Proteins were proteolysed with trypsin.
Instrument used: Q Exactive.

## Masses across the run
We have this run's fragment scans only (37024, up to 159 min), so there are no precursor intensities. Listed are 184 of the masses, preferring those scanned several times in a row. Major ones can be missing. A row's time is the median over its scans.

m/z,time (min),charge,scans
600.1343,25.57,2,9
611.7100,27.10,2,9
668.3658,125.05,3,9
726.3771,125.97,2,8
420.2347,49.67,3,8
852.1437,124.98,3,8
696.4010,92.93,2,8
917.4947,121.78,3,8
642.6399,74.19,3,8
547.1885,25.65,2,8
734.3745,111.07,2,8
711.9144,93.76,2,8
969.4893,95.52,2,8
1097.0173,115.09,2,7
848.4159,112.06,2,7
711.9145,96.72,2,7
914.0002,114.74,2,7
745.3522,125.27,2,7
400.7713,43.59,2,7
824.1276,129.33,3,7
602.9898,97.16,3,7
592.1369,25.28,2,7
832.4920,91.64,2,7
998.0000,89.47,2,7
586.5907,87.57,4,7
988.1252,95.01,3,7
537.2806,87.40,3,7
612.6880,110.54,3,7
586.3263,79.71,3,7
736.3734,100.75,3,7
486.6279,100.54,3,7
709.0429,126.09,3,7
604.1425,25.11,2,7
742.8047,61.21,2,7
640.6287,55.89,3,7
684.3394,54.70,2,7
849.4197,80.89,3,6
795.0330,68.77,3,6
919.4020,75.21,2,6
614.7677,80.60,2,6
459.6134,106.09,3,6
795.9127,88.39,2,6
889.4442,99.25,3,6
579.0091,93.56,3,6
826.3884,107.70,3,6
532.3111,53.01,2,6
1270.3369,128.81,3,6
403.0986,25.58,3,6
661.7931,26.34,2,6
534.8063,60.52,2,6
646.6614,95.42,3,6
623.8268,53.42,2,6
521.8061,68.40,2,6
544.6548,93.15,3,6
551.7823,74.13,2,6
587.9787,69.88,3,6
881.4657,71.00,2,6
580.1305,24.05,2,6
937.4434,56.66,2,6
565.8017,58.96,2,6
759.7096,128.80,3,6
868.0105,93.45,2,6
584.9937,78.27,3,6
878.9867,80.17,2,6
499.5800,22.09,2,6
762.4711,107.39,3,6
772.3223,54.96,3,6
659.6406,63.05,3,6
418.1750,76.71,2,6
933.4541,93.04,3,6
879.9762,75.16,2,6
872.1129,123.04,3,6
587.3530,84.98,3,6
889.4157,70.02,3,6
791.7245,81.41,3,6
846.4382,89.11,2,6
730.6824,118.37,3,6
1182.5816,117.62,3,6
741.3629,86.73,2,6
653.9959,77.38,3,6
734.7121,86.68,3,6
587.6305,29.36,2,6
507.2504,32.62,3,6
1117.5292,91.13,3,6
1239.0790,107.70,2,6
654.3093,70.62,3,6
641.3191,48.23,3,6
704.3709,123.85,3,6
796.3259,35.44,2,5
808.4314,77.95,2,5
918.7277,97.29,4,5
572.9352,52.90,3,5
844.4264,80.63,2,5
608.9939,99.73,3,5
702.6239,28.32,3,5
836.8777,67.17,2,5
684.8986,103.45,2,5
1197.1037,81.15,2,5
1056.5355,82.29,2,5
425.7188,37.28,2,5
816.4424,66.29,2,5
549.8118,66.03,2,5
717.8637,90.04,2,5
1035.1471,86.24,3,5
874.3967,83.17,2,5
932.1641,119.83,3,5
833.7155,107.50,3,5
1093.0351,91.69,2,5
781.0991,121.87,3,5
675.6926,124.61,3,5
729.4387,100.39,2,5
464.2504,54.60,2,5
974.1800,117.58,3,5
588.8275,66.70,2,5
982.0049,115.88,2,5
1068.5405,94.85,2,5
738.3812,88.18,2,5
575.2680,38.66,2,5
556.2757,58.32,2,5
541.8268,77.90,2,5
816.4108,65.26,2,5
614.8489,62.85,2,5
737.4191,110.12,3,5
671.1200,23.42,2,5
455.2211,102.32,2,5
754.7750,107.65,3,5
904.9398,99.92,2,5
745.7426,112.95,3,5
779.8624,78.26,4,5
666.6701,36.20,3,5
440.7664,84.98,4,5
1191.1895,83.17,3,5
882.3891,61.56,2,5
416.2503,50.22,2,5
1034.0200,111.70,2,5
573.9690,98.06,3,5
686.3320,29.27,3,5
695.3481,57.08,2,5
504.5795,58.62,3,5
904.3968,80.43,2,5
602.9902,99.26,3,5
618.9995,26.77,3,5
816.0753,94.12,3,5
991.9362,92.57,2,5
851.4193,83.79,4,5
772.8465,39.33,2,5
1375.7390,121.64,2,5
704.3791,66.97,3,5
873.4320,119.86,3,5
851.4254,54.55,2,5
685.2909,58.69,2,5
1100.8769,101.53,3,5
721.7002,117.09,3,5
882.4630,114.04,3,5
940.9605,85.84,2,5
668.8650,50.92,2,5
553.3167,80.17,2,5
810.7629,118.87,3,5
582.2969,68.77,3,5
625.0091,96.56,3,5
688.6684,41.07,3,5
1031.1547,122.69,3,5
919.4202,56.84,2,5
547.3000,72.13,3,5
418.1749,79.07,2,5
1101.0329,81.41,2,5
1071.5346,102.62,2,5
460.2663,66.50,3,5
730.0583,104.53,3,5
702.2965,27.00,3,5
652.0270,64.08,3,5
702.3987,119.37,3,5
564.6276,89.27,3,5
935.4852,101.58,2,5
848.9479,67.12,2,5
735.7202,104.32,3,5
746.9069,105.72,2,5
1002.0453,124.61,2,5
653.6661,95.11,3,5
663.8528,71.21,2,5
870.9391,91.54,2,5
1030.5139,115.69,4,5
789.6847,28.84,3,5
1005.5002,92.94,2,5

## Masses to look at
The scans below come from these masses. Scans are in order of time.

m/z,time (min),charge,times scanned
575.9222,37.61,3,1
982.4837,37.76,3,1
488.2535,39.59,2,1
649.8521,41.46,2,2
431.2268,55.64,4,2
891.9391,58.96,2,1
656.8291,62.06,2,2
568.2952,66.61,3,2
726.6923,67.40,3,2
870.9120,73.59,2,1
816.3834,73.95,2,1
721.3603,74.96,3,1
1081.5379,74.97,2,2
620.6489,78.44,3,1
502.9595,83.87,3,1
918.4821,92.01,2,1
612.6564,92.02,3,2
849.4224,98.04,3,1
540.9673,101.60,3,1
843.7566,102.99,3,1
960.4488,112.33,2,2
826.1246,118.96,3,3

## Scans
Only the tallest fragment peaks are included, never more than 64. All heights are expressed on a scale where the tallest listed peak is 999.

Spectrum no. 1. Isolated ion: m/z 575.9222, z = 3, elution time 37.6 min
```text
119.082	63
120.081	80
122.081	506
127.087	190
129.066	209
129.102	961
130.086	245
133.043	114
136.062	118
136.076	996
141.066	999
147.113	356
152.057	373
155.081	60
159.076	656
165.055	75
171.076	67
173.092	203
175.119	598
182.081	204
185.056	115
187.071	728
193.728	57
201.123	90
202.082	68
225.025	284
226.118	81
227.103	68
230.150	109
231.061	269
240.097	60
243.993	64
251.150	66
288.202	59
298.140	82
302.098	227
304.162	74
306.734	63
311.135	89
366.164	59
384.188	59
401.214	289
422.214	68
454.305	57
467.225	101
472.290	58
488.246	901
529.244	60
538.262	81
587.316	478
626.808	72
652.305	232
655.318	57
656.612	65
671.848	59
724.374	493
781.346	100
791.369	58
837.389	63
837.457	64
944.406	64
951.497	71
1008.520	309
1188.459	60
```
Shortlist:
- ADDDGPM[+15.9949]GNIHVSPER 90%
- ADDDGP[+15.9949]MGNIHVSPER 10%
The doubt is over which residue is modified.
Fragment assignments, assuming the first: 159.08 a2, 175.12 y1, 187.07 b2, 302.10 b3, 304.16 y2, 384.19 y3-17, 401.21 y3, 422.21 GNIH internal, 488.25 y4, 529.24 PM[+15.9949]GNI internal, 587.32 y5, 626.81 y11(2+), 655.32 y12(2+), 724.37 y6, 837.46 y7, 951.50 y8, 1008.52 y9

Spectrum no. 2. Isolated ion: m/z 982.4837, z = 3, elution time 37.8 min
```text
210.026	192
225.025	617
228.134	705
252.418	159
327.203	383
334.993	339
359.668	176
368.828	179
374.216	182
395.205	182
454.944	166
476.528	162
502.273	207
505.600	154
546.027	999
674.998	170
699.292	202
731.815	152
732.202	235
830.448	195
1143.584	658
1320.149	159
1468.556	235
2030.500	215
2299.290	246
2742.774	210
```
Shortlist:
- NLVGQAPQGHSQSNQQQGQQSLQQAQR 60%
Fragment assignments: 228.13 b2, 327.20 b3, 374.22 y3, 502.27 y4, 830.45 y7, 1143.58 y10

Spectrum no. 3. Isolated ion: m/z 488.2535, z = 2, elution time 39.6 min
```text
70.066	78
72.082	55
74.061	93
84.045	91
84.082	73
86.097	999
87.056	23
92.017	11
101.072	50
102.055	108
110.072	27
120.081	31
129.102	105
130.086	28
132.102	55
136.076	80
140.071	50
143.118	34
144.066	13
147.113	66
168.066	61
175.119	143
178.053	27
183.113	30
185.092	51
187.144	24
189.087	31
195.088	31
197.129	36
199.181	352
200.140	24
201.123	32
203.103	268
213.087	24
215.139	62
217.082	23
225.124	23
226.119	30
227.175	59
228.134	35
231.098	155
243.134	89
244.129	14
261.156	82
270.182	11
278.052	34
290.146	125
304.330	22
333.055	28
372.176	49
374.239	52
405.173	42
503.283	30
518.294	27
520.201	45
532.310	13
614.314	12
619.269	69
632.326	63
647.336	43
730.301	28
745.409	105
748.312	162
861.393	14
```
Shortlist:
- TELEELNK 99%
Fragment assignments: 74.06 a1, 84.05 immonium E-18, 84.08 immonium K-17, 86.10 immonium L/I, 87.06 immonium N, 102.06 immonium E, 129.10 y1-18, 130.09 y1-17, 147.11 y1, 200.14 LN-28 internal, 203.10 a2, 213.09 b2-18, 215.14 EL-28 internal, 225.12 EL-18 internal, 228.13 LN internal, 231.10 b2, 243.13 EL internal, 244.13 y2-17, 261.16 y2, 372.18 ELE internal, 374.24 y3, 503.28 y4, 614.31 y5-18, 632.33 y5, 745.41 y6

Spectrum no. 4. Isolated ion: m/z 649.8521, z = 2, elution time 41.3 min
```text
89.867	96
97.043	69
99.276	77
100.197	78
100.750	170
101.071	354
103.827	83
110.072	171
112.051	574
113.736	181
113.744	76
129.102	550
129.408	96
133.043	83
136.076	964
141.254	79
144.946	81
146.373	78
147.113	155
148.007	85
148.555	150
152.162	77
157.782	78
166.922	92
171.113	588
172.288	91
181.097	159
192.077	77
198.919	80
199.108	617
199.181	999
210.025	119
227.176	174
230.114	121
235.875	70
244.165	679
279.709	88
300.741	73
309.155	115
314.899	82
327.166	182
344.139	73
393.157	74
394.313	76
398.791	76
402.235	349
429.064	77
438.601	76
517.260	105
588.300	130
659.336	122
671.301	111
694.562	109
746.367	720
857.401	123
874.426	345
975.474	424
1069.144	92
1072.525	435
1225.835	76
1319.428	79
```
Shortlist:
- LLPTQSAADSAPK 99%
Fragment assignments: 101.07 immonium Q, 129.10 y1-18, 147.11 y1, 199.18 a2, 227.18 b2, 230.11 SAA internal, 244.17 y2, 309.16 PTQ-18 internal, 327.17 PTQ internal, 402.24 y4, 517.26 y5, 588.30 y6, 659.34 y7, 746.37 y8, 857.40 y9-17, 874.43 y9, 975.47 y10, 1072.53 y11

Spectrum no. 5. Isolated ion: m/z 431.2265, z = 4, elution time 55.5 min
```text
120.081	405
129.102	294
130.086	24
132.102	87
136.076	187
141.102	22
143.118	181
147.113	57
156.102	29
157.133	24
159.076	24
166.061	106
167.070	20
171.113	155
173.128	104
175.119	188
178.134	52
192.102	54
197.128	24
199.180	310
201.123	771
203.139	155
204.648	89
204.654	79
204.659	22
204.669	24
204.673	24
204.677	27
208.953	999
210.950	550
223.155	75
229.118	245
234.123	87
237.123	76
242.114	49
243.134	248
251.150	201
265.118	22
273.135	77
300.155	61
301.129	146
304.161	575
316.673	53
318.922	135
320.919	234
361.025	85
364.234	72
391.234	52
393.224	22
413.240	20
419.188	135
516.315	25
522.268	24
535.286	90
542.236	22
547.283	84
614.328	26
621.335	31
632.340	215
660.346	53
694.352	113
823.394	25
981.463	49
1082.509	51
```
Shortlist:
- LLLHYTGTEFKDER 99%
Fragment assignments: 120.08 immonium F, 136.08 immonium Y, 175.12 y1, 199.18 a2, 304.16 y2, 364.23 LLH internal, 419.19 y3, 547.28 y4, 694.35 y5, 823.39 y6, 981.46 y8, 1082.51 y9

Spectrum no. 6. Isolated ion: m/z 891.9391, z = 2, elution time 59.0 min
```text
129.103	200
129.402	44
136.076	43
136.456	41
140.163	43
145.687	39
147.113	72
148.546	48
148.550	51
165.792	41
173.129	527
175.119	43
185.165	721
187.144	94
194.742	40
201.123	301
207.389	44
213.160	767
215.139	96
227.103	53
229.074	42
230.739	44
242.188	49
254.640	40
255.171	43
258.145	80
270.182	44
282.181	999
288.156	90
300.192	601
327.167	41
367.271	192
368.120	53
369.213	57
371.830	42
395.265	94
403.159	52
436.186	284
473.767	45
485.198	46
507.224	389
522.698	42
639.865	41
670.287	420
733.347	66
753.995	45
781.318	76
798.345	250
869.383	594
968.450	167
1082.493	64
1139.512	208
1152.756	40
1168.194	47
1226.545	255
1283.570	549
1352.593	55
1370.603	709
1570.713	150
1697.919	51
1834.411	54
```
Shortlist:
- LVSISGSGNVAQYAC[+57.0215]EK 99%
Fragment assignments: 129.10 y1-18, 136.08 immonium Y, 147.11 y1, 173.13 SI-28 internal, 185.17 a2, 201.12 SI internal, 213.16 b2, 258.15 y2-18, 282.18 b3-18, 288.16 SIS internal, 300.19 b3, 395.27 b4-18, 436.19 y3, 507.22 y4, 670.29 y5, 733.35 y14-18(2+), 781.32 y6-17, 798.35 y6, 869.38 y7, 968.45 y8, 1082.49 y9, 1139.51 y10, 1226.55 y11, 1283.57 y12, 1352.59 y13-18, 1370.60 y13, 1570.71 y15

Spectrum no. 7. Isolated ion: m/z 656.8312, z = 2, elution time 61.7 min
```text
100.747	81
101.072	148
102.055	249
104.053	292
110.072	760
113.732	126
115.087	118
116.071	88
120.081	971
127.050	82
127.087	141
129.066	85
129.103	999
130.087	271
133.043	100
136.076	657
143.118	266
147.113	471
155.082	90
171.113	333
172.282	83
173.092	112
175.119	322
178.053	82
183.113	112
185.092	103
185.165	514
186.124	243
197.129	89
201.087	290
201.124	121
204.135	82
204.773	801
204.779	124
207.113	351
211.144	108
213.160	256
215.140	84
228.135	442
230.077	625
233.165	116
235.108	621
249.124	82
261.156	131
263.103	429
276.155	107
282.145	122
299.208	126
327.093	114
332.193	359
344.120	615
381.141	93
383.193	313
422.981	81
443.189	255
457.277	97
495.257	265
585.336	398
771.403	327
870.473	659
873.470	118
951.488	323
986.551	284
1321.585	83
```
Shortlist:
- DNNVVLYYAGGK 99%
Fragment assignments: 129.10 y1-18, 130.09 y1-17, 136.08 immonium Y, 147.11 y1, 186.12 y2-18, 204.14 y2, 230.08 b2, 261.16 y3, 327.09 b3-17, 332.19 y4, 344.12 b3, 443.19 b4, 495.26 y5, 771.40 y7, 870.47 y8

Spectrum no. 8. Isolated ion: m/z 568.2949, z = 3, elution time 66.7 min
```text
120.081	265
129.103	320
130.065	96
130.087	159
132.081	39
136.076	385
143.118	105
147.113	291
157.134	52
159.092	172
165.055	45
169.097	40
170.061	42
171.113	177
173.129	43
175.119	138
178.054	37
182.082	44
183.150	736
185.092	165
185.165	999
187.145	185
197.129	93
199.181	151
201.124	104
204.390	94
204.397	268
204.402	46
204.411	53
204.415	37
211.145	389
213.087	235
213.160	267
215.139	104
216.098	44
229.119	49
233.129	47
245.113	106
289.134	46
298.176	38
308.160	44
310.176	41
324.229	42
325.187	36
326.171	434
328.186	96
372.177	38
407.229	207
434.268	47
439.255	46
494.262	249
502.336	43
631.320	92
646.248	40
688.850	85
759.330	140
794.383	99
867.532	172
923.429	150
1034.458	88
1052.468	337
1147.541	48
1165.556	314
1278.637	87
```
Shortlist:
- VLDPIIEEYHSPYK 99%
Fragment assignments: 129.10 y1-18, 130.09 y1-17, 136.08 immonium Y, 147.11 y1, 183.15 PI-28 internal, 185.09 SP internal, 185.17 a2, 201.12 LD-28 internal, 211.15 PI internal, 213.09 DP internal, 213.16 b2, 229.12 LD internal, 310.18 y2, 324.23 PII internal, 326.17 LDP internal, 328.19 b3, 372.18 IEE internal, 407.23 y3, 439.26 LDPI internal, 494.26 y4, 631.32 y5, 794.38 y6, 923.43 y7, 1034.46 y8-18, 1052.47 y8, 1147.54 y9-18, 1165.56 y9, 1278.64 y10

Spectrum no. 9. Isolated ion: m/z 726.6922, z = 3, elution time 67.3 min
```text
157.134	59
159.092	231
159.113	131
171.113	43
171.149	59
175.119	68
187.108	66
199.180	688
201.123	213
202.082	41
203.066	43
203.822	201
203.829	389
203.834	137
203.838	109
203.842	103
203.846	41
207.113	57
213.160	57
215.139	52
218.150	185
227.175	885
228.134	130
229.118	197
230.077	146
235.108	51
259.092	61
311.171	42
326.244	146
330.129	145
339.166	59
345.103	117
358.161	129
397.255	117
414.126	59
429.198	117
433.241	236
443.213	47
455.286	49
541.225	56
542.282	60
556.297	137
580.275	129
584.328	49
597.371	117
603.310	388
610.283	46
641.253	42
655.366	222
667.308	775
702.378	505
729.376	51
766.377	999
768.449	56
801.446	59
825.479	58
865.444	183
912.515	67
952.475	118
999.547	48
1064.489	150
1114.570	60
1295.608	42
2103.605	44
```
Shortlist:
- LLVEEAINDDNSVVSM[+15.9949]SQAK 99%
Fragment assignments: 159.11 SV-28 internal, 187.11 SV internal, 199.18 a2, 201.12 y2-17, 202.08 NS internal, 213.16 LV internal, 218.15 y2, 227.18 b2, 228.13 IN internal, 229.12 VE internal, 230.08 ND internal, 259.09 EE internal, 326.24 b3, 330.13 EEA internal, 345.10 NDD internal, 358.16 VEE internal, 429.20 VEEA internal, 433.24 y4, 443.21 EEAI internal, 455.29 b4, 580.28 y5, 584.33 b5, 603.31 y6-64, 655.37 b6, 667.31 y6, 702.38 y7-64, 766.38 y7, 768.45 b7, 801.45 y8-64, 865.44 y8, 952.48 y9, 1295.61 b12-18

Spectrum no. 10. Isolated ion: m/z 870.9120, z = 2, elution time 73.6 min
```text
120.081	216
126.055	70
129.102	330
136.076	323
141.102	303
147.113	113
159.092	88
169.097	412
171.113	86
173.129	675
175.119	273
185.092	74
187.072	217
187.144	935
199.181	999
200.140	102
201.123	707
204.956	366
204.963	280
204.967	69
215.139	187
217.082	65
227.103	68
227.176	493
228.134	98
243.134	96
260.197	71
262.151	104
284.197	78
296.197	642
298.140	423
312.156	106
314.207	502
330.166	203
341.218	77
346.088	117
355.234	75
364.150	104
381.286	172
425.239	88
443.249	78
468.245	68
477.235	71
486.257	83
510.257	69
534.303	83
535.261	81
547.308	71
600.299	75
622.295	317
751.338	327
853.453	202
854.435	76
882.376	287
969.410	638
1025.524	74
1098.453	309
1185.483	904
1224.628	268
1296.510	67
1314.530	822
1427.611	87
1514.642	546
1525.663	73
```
Shortlist:
- LLSIESESMESSWSR 99%
Fragment assignments: 159.09 immonium W, 173.13 LS-28 internal, 175.12 y1, 199.18 a2, 201.12 LS internal, 215.14 IE-28 internal, 217.08 ES internal, 227.18 b2, 243.13 IE internal, 262.15 y2, 296.20 b3-18, 312.16 SIE-18 internal, 314.21 b3, 330.17 SIE internal, 443.25 LSIE internal, 535.26 y4, 622.30 y5, 751.34 y6, 882.38 y7, 969.41 y8, 1098.45 y9, 1185.48 y10, 1296.51 y11-18, 1314.53 y11, 1427.61 y12, 1514.64 y13

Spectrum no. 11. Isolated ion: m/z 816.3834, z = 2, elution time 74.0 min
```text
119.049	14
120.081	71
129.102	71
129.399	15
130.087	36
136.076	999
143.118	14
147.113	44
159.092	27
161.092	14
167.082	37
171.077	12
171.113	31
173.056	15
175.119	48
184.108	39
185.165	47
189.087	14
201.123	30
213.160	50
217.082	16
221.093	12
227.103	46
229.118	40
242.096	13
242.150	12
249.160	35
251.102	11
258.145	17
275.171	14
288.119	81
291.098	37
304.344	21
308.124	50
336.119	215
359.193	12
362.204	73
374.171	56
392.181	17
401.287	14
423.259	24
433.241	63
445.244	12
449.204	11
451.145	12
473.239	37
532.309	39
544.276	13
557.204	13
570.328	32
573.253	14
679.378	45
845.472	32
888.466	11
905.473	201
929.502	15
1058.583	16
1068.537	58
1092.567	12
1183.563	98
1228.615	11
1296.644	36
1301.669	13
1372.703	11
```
Shortlist:
- DGYIDYPEFVASQK 99%
Fragment assignments: 120.08 immonium F, 129.10 y1-18, 130.09 y1-17, 136.08 immonium Y, 143.12 VA-28 internal, 147.11 y1, 171.11 VA internal, 173.06 b2, 201.12 ID-28 internal, 221.09 GY internal, 227.10 PE internal, 229.12 ID internal, 258.15 y2-17, 275.17 y2, 308.12 a3, 336.12 b3, 362.20 y3, 374.17 PEF internal, 392.18 YID internal, 433.24 y4, 449.20 b4, 473.24 PEFV internal, 532.31 y5, 544.28 PEFVA internal, 679.38 y6, 905.47 y8, 1068.54 y9, 1183.56 y10, 1296.64 y11

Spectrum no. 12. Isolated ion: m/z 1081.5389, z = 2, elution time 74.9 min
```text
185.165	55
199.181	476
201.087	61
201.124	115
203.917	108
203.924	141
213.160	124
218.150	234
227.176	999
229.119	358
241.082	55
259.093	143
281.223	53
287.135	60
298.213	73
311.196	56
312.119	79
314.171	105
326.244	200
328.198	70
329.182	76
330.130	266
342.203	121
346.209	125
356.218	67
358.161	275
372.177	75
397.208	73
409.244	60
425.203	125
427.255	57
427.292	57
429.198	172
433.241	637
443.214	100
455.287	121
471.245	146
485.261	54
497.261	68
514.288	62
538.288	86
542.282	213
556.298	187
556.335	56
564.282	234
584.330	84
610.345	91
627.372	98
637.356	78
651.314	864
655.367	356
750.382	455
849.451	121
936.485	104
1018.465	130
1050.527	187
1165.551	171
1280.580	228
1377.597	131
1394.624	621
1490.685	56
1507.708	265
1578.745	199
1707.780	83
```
Compared with scan 9, this peptide measures about 15.99 Da lighter. Recurring here: scan 9's b2, b3, b4, b5, b6, y2 and y4. Moved by the same mass: that scan's y5 to 564.28, y6 to 651.31, y7 to 750.38, y8 to 849.45, y9 to 936.49.
Shortlist:
- LLVEEAINDDNSVVSMSQAK 99%
Fragment assignments: 185.17 LV-28 internal, 199.18 a2, 201.09 EA internal, 201.12 y2-17, 213.16 LV internal, 218.15 y2, 227.18 b2, 229.12 VE internal, 241.08 EE-18 internal, 259.09 EE internal, 287.14 SQA internal, 312.12 EEA-18 internal, 314.17 EAI internal, 326.24 b3, 328.20 y3-18, 329.18 y3-17, 330.13 EEA internal, 342.20 LVE internal, 346.21 y3, 358.16 VEE internal, 427.29 a4, 429.20 VEEA internal, 433.24 y4, 443.21 EEAI internal, 455.29 b4, 471.25 LVEE internal, 556.34 a5, 564.28 y5, 584.33 b5, 627.37 a6, 637.36 b6-18, 651.31 y6, 655.37 b6, 750.38 y7, 849.45 y8, 936.49 y9, 1050.53 y10, 1165.55 y11, 1280.58 y12, 1377.60 y13-17, 1394.62 y13, 1490.69 y14-17, 1507.71 y14, 1578.75 y15, 1707.78 y16

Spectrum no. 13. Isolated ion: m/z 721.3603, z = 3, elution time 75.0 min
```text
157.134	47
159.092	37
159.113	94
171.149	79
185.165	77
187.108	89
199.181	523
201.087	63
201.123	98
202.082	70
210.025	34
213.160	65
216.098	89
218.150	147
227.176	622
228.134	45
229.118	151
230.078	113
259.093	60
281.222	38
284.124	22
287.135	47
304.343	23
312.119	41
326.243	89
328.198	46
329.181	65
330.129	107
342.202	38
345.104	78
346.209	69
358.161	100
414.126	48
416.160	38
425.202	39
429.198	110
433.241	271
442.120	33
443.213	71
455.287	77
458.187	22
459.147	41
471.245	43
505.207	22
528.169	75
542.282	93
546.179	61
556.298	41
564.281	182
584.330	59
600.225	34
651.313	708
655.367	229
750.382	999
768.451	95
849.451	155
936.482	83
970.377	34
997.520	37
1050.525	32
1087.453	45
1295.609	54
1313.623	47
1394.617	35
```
The same neutral mass as scan 12, in a different charge state and at about the same time. Shared peaks include that scan's y4, y5, y6, y7, y8, y9, y10 and y13.
Shortlist:
- LLVEEAINDDNSVVSMSQAK 99%
Fragment assignments: 159.11 SV-28 internal, 185.17 LV-28 internal, 187.11 SV internal, 199.18 a2, 201.09 EA internal, 201.12 y2-17, 202.08 NS internal, 213.16 LV internal, 216.10 SQ internal, 218.15 y2, 227.18 b2, 228.13 IN internal, 229.12 VE internal, 230.08 ND internal, 259.09 EE internal, 287.14 SQA internal, 312.12 EEA-18 internal, 326.24 b3, 328.20 y3-18, 329.18 y3-17, 330.13 EEA internal, 342.20 LVE internal, 345.10 NDD internal, 346.21 y3, 358.16 VEE internal, 429.20 VEEA internal, 433.24 y4, 443.21 EEAI internal, 455.29 b4, 458.19 INDD internal, 459.15 NDDN internal, 471.25 LVEE internal, 564.28 y5, 584.33 b5, 651.31 y6, 655.37 b6, 750.38 y7, 768.45 b7, 849.45 y8, 936.48 y9, 997.52 b9, 1050.53 y10, 1295.61 b12-18, 1313.62 b12, 1394.62 y13

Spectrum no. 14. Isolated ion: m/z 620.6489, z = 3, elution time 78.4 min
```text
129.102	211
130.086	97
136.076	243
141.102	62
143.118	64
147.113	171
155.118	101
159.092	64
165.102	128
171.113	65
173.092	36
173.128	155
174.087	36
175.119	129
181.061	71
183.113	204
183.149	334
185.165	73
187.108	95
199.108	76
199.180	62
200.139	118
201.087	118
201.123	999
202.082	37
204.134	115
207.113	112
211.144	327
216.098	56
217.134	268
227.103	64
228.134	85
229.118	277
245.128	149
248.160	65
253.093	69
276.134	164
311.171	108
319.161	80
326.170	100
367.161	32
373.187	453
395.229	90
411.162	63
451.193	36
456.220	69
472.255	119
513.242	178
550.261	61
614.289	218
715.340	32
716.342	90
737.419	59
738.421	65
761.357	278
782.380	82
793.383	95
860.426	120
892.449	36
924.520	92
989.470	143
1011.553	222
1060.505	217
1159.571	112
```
Shortlist:
- LSQPFQVAEVFTGHDGK 99%
Fragment assignments: 129.10 y1-18, 130.09 y1-17, 147.11 y1, 173.13 a2, 183.11 b2-18, 187.11 y2-17, 201.12 b2, 204.13 y2, 311.17 b3-18, 319.16 y3, 373.19 QPF internal, 411.16 TGHD internal, 456.22 y4, 472.26 PFQV internal, 513.24 y5, 614.29 y6, 761.36 y7, 860.43 y8, 989.47 y9, 1060.51 y10, 1159.57 y11

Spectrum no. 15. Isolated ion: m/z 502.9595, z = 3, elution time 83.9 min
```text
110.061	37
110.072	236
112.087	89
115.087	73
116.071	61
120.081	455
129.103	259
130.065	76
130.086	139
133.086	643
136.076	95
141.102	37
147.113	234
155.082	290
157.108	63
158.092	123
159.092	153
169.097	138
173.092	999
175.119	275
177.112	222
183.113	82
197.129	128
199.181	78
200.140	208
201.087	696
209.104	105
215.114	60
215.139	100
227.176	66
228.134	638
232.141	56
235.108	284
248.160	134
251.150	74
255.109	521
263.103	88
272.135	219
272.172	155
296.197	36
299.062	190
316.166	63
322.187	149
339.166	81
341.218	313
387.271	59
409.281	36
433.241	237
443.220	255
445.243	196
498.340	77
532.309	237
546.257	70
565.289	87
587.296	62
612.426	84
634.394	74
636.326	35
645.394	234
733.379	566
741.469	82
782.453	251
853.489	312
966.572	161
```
Shortlist:
- AELNLLAHLVGGATK 99%
Fragment assignments: 110.07 immonium H, 116.07 y2-17(2+), 129.10 y1-18, 130.09 y1-17, 147.11 y1, 173.09 a2, 201.09 b2, 248.16 y2, 322.19 LAH internal, 341.22 LNL internal, 433.24 y5, 532.31 y6, 645.39 y7, 782.45 y8, 853.49 y9, 966.57 y10

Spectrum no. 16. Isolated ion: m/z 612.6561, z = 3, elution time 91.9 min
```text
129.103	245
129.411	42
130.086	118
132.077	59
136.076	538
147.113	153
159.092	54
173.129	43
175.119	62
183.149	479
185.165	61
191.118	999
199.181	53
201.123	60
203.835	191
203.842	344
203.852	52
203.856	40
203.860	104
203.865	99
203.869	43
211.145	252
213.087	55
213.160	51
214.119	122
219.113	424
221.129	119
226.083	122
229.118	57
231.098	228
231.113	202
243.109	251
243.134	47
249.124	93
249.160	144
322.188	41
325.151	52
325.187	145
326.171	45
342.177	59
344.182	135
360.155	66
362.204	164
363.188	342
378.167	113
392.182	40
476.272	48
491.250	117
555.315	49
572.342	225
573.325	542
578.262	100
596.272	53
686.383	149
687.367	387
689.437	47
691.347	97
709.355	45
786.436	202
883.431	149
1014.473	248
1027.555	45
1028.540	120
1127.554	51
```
Shortlist:
- AFFTELVNQVNPISEK 99%
Fragment assignments: 129.10 y1-18, 130.09 y1-17, 147.11 y1, 191.12 a2, 219.11 b2, 325.19 NPI internal, 326.17 TEL-18 internal, 342.18 VNQ internal, 344.18 TEL internal, 360.16 FTE-18 internal, 363.19 y3, 378.17 FTE internal, 476.27 y4, 491.25 FTEL internal, 555.32 y5-18, 573.33 y5, 578.26 b5-18, 596.27 b5, 687.37 y6, 691.35 b6-18, 709.36 b6, 786.44 y7, 1028.54 y9

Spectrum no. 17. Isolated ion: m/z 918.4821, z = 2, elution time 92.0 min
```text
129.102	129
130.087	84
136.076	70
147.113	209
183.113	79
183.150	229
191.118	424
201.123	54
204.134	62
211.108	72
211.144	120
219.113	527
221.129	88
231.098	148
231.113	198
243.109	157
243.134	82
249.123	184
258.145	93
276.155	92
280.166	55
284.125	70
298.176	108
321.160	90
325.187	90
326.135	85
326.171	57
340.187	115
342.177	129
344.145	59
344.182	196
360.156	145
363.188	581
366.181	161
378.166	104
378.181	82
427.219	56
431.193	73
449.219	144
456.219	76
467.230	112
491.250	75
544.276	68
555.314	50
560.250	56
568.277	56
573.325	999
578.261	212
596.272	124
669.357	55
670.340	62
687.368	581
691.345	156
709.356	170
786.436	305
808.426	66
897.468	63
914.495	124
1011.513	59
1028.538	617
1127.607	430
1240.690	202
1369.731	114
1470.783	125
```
The same neutral mass as scan 16, at another charge and at about the same time. The peaks in common include scan 16's b5, b6, y1, y3, y5, y6, y7 and y9.
Shortlist:
- AFFTELVNQVNPISEK 99%
Fragment assignments: 129.10 y1-18, 130.09 y1-17, 147.11 y1, 183.11 IS-18 internal, 183.15 PI-28 internal, 191.12 a2, 201.12 IS internal, 211.14 PI internal, 219.11 b2, 221.13 FT-28 internal, 231.10 TE internal, 231.11 FT-18 internal, 243.11 NQ internal, 243.13 EL internal, 249.12 FT internal, 258.15 y2-18, 276.16 y2, 280.17 PIS-18 internal, 298.18 PIS internal, 325.19 NPI internal, 326.17 TEL-18 internal, 342.18 VNQ internal, 344.18 TEL internal, 360.16 FTE-18 internal, 363.19 y3, 366.18 b3, 378.17 FTE internal, 427.22 PISE internal, 449.22 b4-18, 456.22 NQVN internal, 467.23 b4, 491.25 FTEL internal, 555.31 y5-18, 568.28 a5, 573.33 y5, 578.26 b5-18, 596.27 b5, 669.36 y6-18, 670.34 y6-17, 687.37 y6, 691.35 b6-18, 709.36 b6, 786.44 y7, 808.43 b7, 897.47 y8-17, 914.50 y8, 1011.51 y9-17, 1028.54 y9, 1127.61 y10, 1240.69 y11, 1369.73 y12, 1470.78 y13

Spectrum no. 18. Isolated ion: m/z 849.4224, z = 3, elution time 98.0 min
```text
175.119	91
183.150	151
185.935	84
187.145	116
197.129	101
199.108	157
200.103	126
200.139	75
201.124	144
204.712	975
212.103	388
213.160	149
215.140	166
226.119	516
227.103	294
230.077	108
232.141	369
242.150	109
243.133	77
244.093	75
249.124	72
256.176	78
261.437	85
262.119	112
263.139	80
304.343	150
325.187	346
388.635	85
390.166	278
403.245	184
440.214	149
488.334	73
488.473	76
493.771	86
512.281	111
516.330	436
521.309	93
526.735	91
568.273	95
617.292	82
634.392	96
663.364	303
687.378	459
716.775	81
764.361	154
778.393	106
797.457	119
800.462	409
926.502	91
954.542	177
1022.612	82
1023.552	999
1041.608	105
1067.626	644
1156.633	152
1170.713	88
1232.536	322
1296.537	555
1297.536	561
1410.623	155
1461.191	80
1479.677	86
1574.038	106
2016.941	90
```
Shortlist:
- RVFIM[+15.9949]DNC[+57.0215]EDIIPEYLNFIK with an M+1 precursor 99%
Fragment assignments: 256.18 b2, 390.17 PEY internal, 403.25 b3, 488.33 a4, 512.28 y8(2+), 516.33 b4, 521.31 y4, 526.74 b8(2+), 617.29 PEYLN internal, 634.39 y5, 663.36 b5, 764.36 PEYLNF internal, 778.39 b6, 797.46 y6, 926.50 y7, 1023.55 y8, 1232.54 b10-64, 1296.54 b10, 1297.54 b10 M+1

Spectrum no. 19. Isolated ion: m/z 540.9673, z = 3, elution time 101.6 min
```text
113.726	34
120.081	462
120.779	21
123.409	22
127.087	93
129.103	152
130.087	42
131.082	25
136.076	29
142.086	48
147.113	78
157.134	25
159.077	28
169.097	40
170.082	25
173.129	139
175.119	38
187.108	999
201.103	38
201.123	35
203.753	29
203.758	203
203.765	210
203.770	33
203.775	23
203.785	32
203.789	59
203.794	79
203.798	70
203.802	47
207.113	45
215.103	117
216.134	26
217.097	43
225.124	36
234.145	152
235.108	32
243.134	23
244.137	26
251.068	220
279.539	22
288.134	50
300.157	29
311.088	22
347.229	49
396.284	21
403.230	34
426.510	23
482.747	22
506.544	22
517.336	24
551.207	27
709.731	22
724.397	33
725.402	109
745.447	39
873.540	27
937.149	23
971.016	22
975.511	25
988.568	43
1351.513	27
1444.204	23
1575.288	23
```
Shortlist:
- DVFSALDKVEGILSK 99%
Fragment assignments: 120.08 immonium F, 129.10 y1-18, 130.09 y1-17, 131.08 SA-28 internal, 147.11 y1, 159.08 SA internal, 173.13 LS-28 internal, 187.11 a2, 201.12 LS internal, 207.11 FS-28 internal, 215.10 b2, 216.13 y2-18, 217.10 FS-18 internal, 234.15 y2, 235.11 FS internal, 300.16 ALD internal, 347.23 y3, 517.34 y5, 745.45 y7, 873.54 y8, 975.51 b9, 988.57 y9

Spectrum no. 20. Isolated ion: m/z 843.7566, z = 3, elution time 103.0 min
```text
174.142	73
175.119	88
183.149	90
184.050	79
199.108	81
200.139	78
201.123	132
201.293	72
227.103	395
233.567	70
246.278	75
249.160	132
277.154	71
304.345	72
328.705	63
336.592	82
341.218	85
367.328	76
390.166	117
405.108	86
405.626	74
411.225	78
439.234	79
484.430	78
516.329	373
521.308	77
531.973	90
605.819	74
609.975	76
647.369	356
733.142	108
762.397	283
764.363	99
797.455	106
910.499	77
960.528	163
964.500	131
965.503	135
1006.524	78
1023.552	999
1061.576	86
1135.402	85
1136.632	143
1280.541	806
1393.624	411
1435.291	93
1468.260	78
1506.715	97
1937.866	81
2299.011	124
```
Shortlist:
- RVFIMDNC[+57.0215]EDIIPEYLNFIK 90%
Fragment assignments: 199.11 PE-28 internal, 227.10 PE internal, 249.16 YL-28 internal, 277.15 YL internal, 390.17 PEY internal, 405.11 C[+57.0215]ED internal, 516.33 b4, 521.31 y4, 647.37 b5, 762.40 b6, 764.36 PEYLNF internal, 797.46 y6, 1006.52 y8-17, 1023.55 y8, 1136.63 y9, 1280.54 b10, 1393.62 b11, 1506.72 b12

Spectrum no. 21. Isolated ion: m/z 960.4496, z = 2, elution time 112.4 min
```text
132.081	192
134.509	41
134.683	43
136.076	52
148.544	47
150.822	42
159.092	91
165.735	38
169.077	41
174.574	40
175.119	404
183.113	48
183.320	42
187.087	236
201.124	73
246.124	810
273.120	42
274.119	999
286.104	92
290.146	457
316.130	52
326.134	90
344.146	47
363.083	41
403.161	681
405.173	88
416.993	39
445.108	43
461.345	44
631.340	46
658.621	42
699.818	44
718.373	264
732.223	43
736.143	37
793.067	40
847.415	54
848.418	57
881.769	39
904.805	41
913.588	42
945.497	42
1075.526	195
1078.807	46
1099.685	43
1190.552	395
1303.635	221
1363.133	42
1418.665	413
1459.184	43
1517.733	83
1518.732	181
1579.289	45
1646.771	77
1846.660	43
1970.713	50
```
Shortlist: unknown

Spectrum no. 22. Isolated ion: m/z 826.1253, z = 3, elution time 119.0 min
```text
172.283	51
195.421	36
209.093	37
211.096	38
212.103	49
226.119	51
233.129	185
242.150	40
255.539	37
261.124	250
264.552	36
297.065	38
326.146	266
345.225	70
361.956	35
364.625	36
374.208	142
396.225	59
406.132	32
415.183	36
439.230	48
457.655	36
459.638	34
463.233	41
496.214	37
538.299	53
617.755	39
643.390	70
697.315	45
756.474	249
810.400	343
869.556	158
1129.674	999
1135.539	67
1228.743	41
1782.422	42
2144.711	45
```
Shortlist:
- IGEDPQGIPNNLVPYILQVAIGR 90%
Fragment assignments: 212.10 PN internal, 226.12 PQ internal, 233.13 PY-28 internal, 242.15 LQ internal, 261.12 PY internal, 326.15 PNN internal, 345.23 y3, 374.21 PYI internal, 396.23 PQGI internal, 415.18 b4, 439.23 IPNN internal, 538.30 PNNLV internal, 643.39 y6, 697.32 b7, 756.47 y7, 810.40 b8, 869.56 y8, 1129.67 y10, 1135.54 b11, 1228.74 y11

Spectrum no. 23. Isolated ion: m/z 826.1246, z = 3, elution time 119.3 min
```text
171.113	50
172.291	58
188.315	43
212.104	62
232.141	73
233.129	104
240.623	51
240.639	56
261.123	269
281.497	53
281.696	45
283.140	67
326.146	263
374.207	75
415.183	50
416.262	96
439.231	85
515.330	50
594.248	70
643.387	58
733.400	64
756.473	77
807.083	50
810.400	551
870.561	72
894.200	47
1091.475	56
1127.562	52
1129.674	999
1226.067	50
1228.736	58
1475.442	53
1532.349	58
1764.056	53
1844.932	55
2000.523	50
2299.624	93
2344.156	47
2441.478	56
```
Same precursor as scan 22 and at about the same time. The peaks in common include scan 22's b4, b8, y6, y7, y10 and y11.
Shortlist:
- IGEDPQGIPNNLVPYILQVAIGR 90%
Fragment assignments: 171.11 b2, 212.10 PN internal, 232.14 y2, 233.13 PY-28 internal, 261.12 PY internal, 283.14 PQG internal, 326.15 PNN internal, 374.21 PYI internal, 415.18 b4, 416.26 y4, 439.23 IPNN internal, 515.33 y5, 643.39 y6, 756.47 y7, 810.40 b8, 1129.67 y10, 1228.74 y11

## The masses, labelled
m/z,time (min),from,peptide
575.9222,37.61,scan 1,ADDDGPM[+15.9949]GNIHVSPER (site uncertain)
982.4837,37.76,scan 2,NLVGQAPQGHSQSNQQQGQQSLQQAQR (uncertain)
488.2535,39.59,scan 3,TELEELNK
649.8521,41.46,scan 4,LLPTQSAADSAPK
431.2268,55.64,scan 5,LLLHYTGTEFKDER
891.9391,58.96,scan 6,LVSISGSGNVAQYAC[+57.0215]EK
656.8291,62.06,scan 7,DNNVVLYYAGGK
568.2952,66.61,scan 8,VLDPIIEEYHSPYK
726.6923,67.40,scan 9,LLVEEAINDDNSVVSM[+15.9949]SQAK
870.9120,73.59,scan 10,LLSIESESMESSWSR
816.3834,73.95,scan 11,DGYIDYPEFVASQK
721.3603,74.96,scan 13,LLVEEAINDDNSVVSMSQAK
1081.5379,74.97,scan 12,LLVEEAINDDNSVVSMSQAK
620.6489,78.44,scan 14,LSQPFQVAEVFTGHDGK
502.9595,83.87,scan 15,AELNLLAHLVGGATK
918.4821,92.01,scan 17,AFFTELVNQVNPISEK
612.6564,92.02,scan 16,AFFTELVNQVNPISEK
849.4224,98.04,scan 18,RVFIM[+15.9949]DNC[+57.0215]EDIIPEYLNFIK with an M+1 precursor
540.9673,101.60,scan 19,DVFSALDKVEGILSK
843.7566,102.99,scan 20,RVFIMDNC[+57.0215]EDIIPEYLNFIK
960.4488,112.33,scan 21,no label
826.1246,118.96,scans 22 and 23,IGEDPQGIPNNLVPYILQVAIGR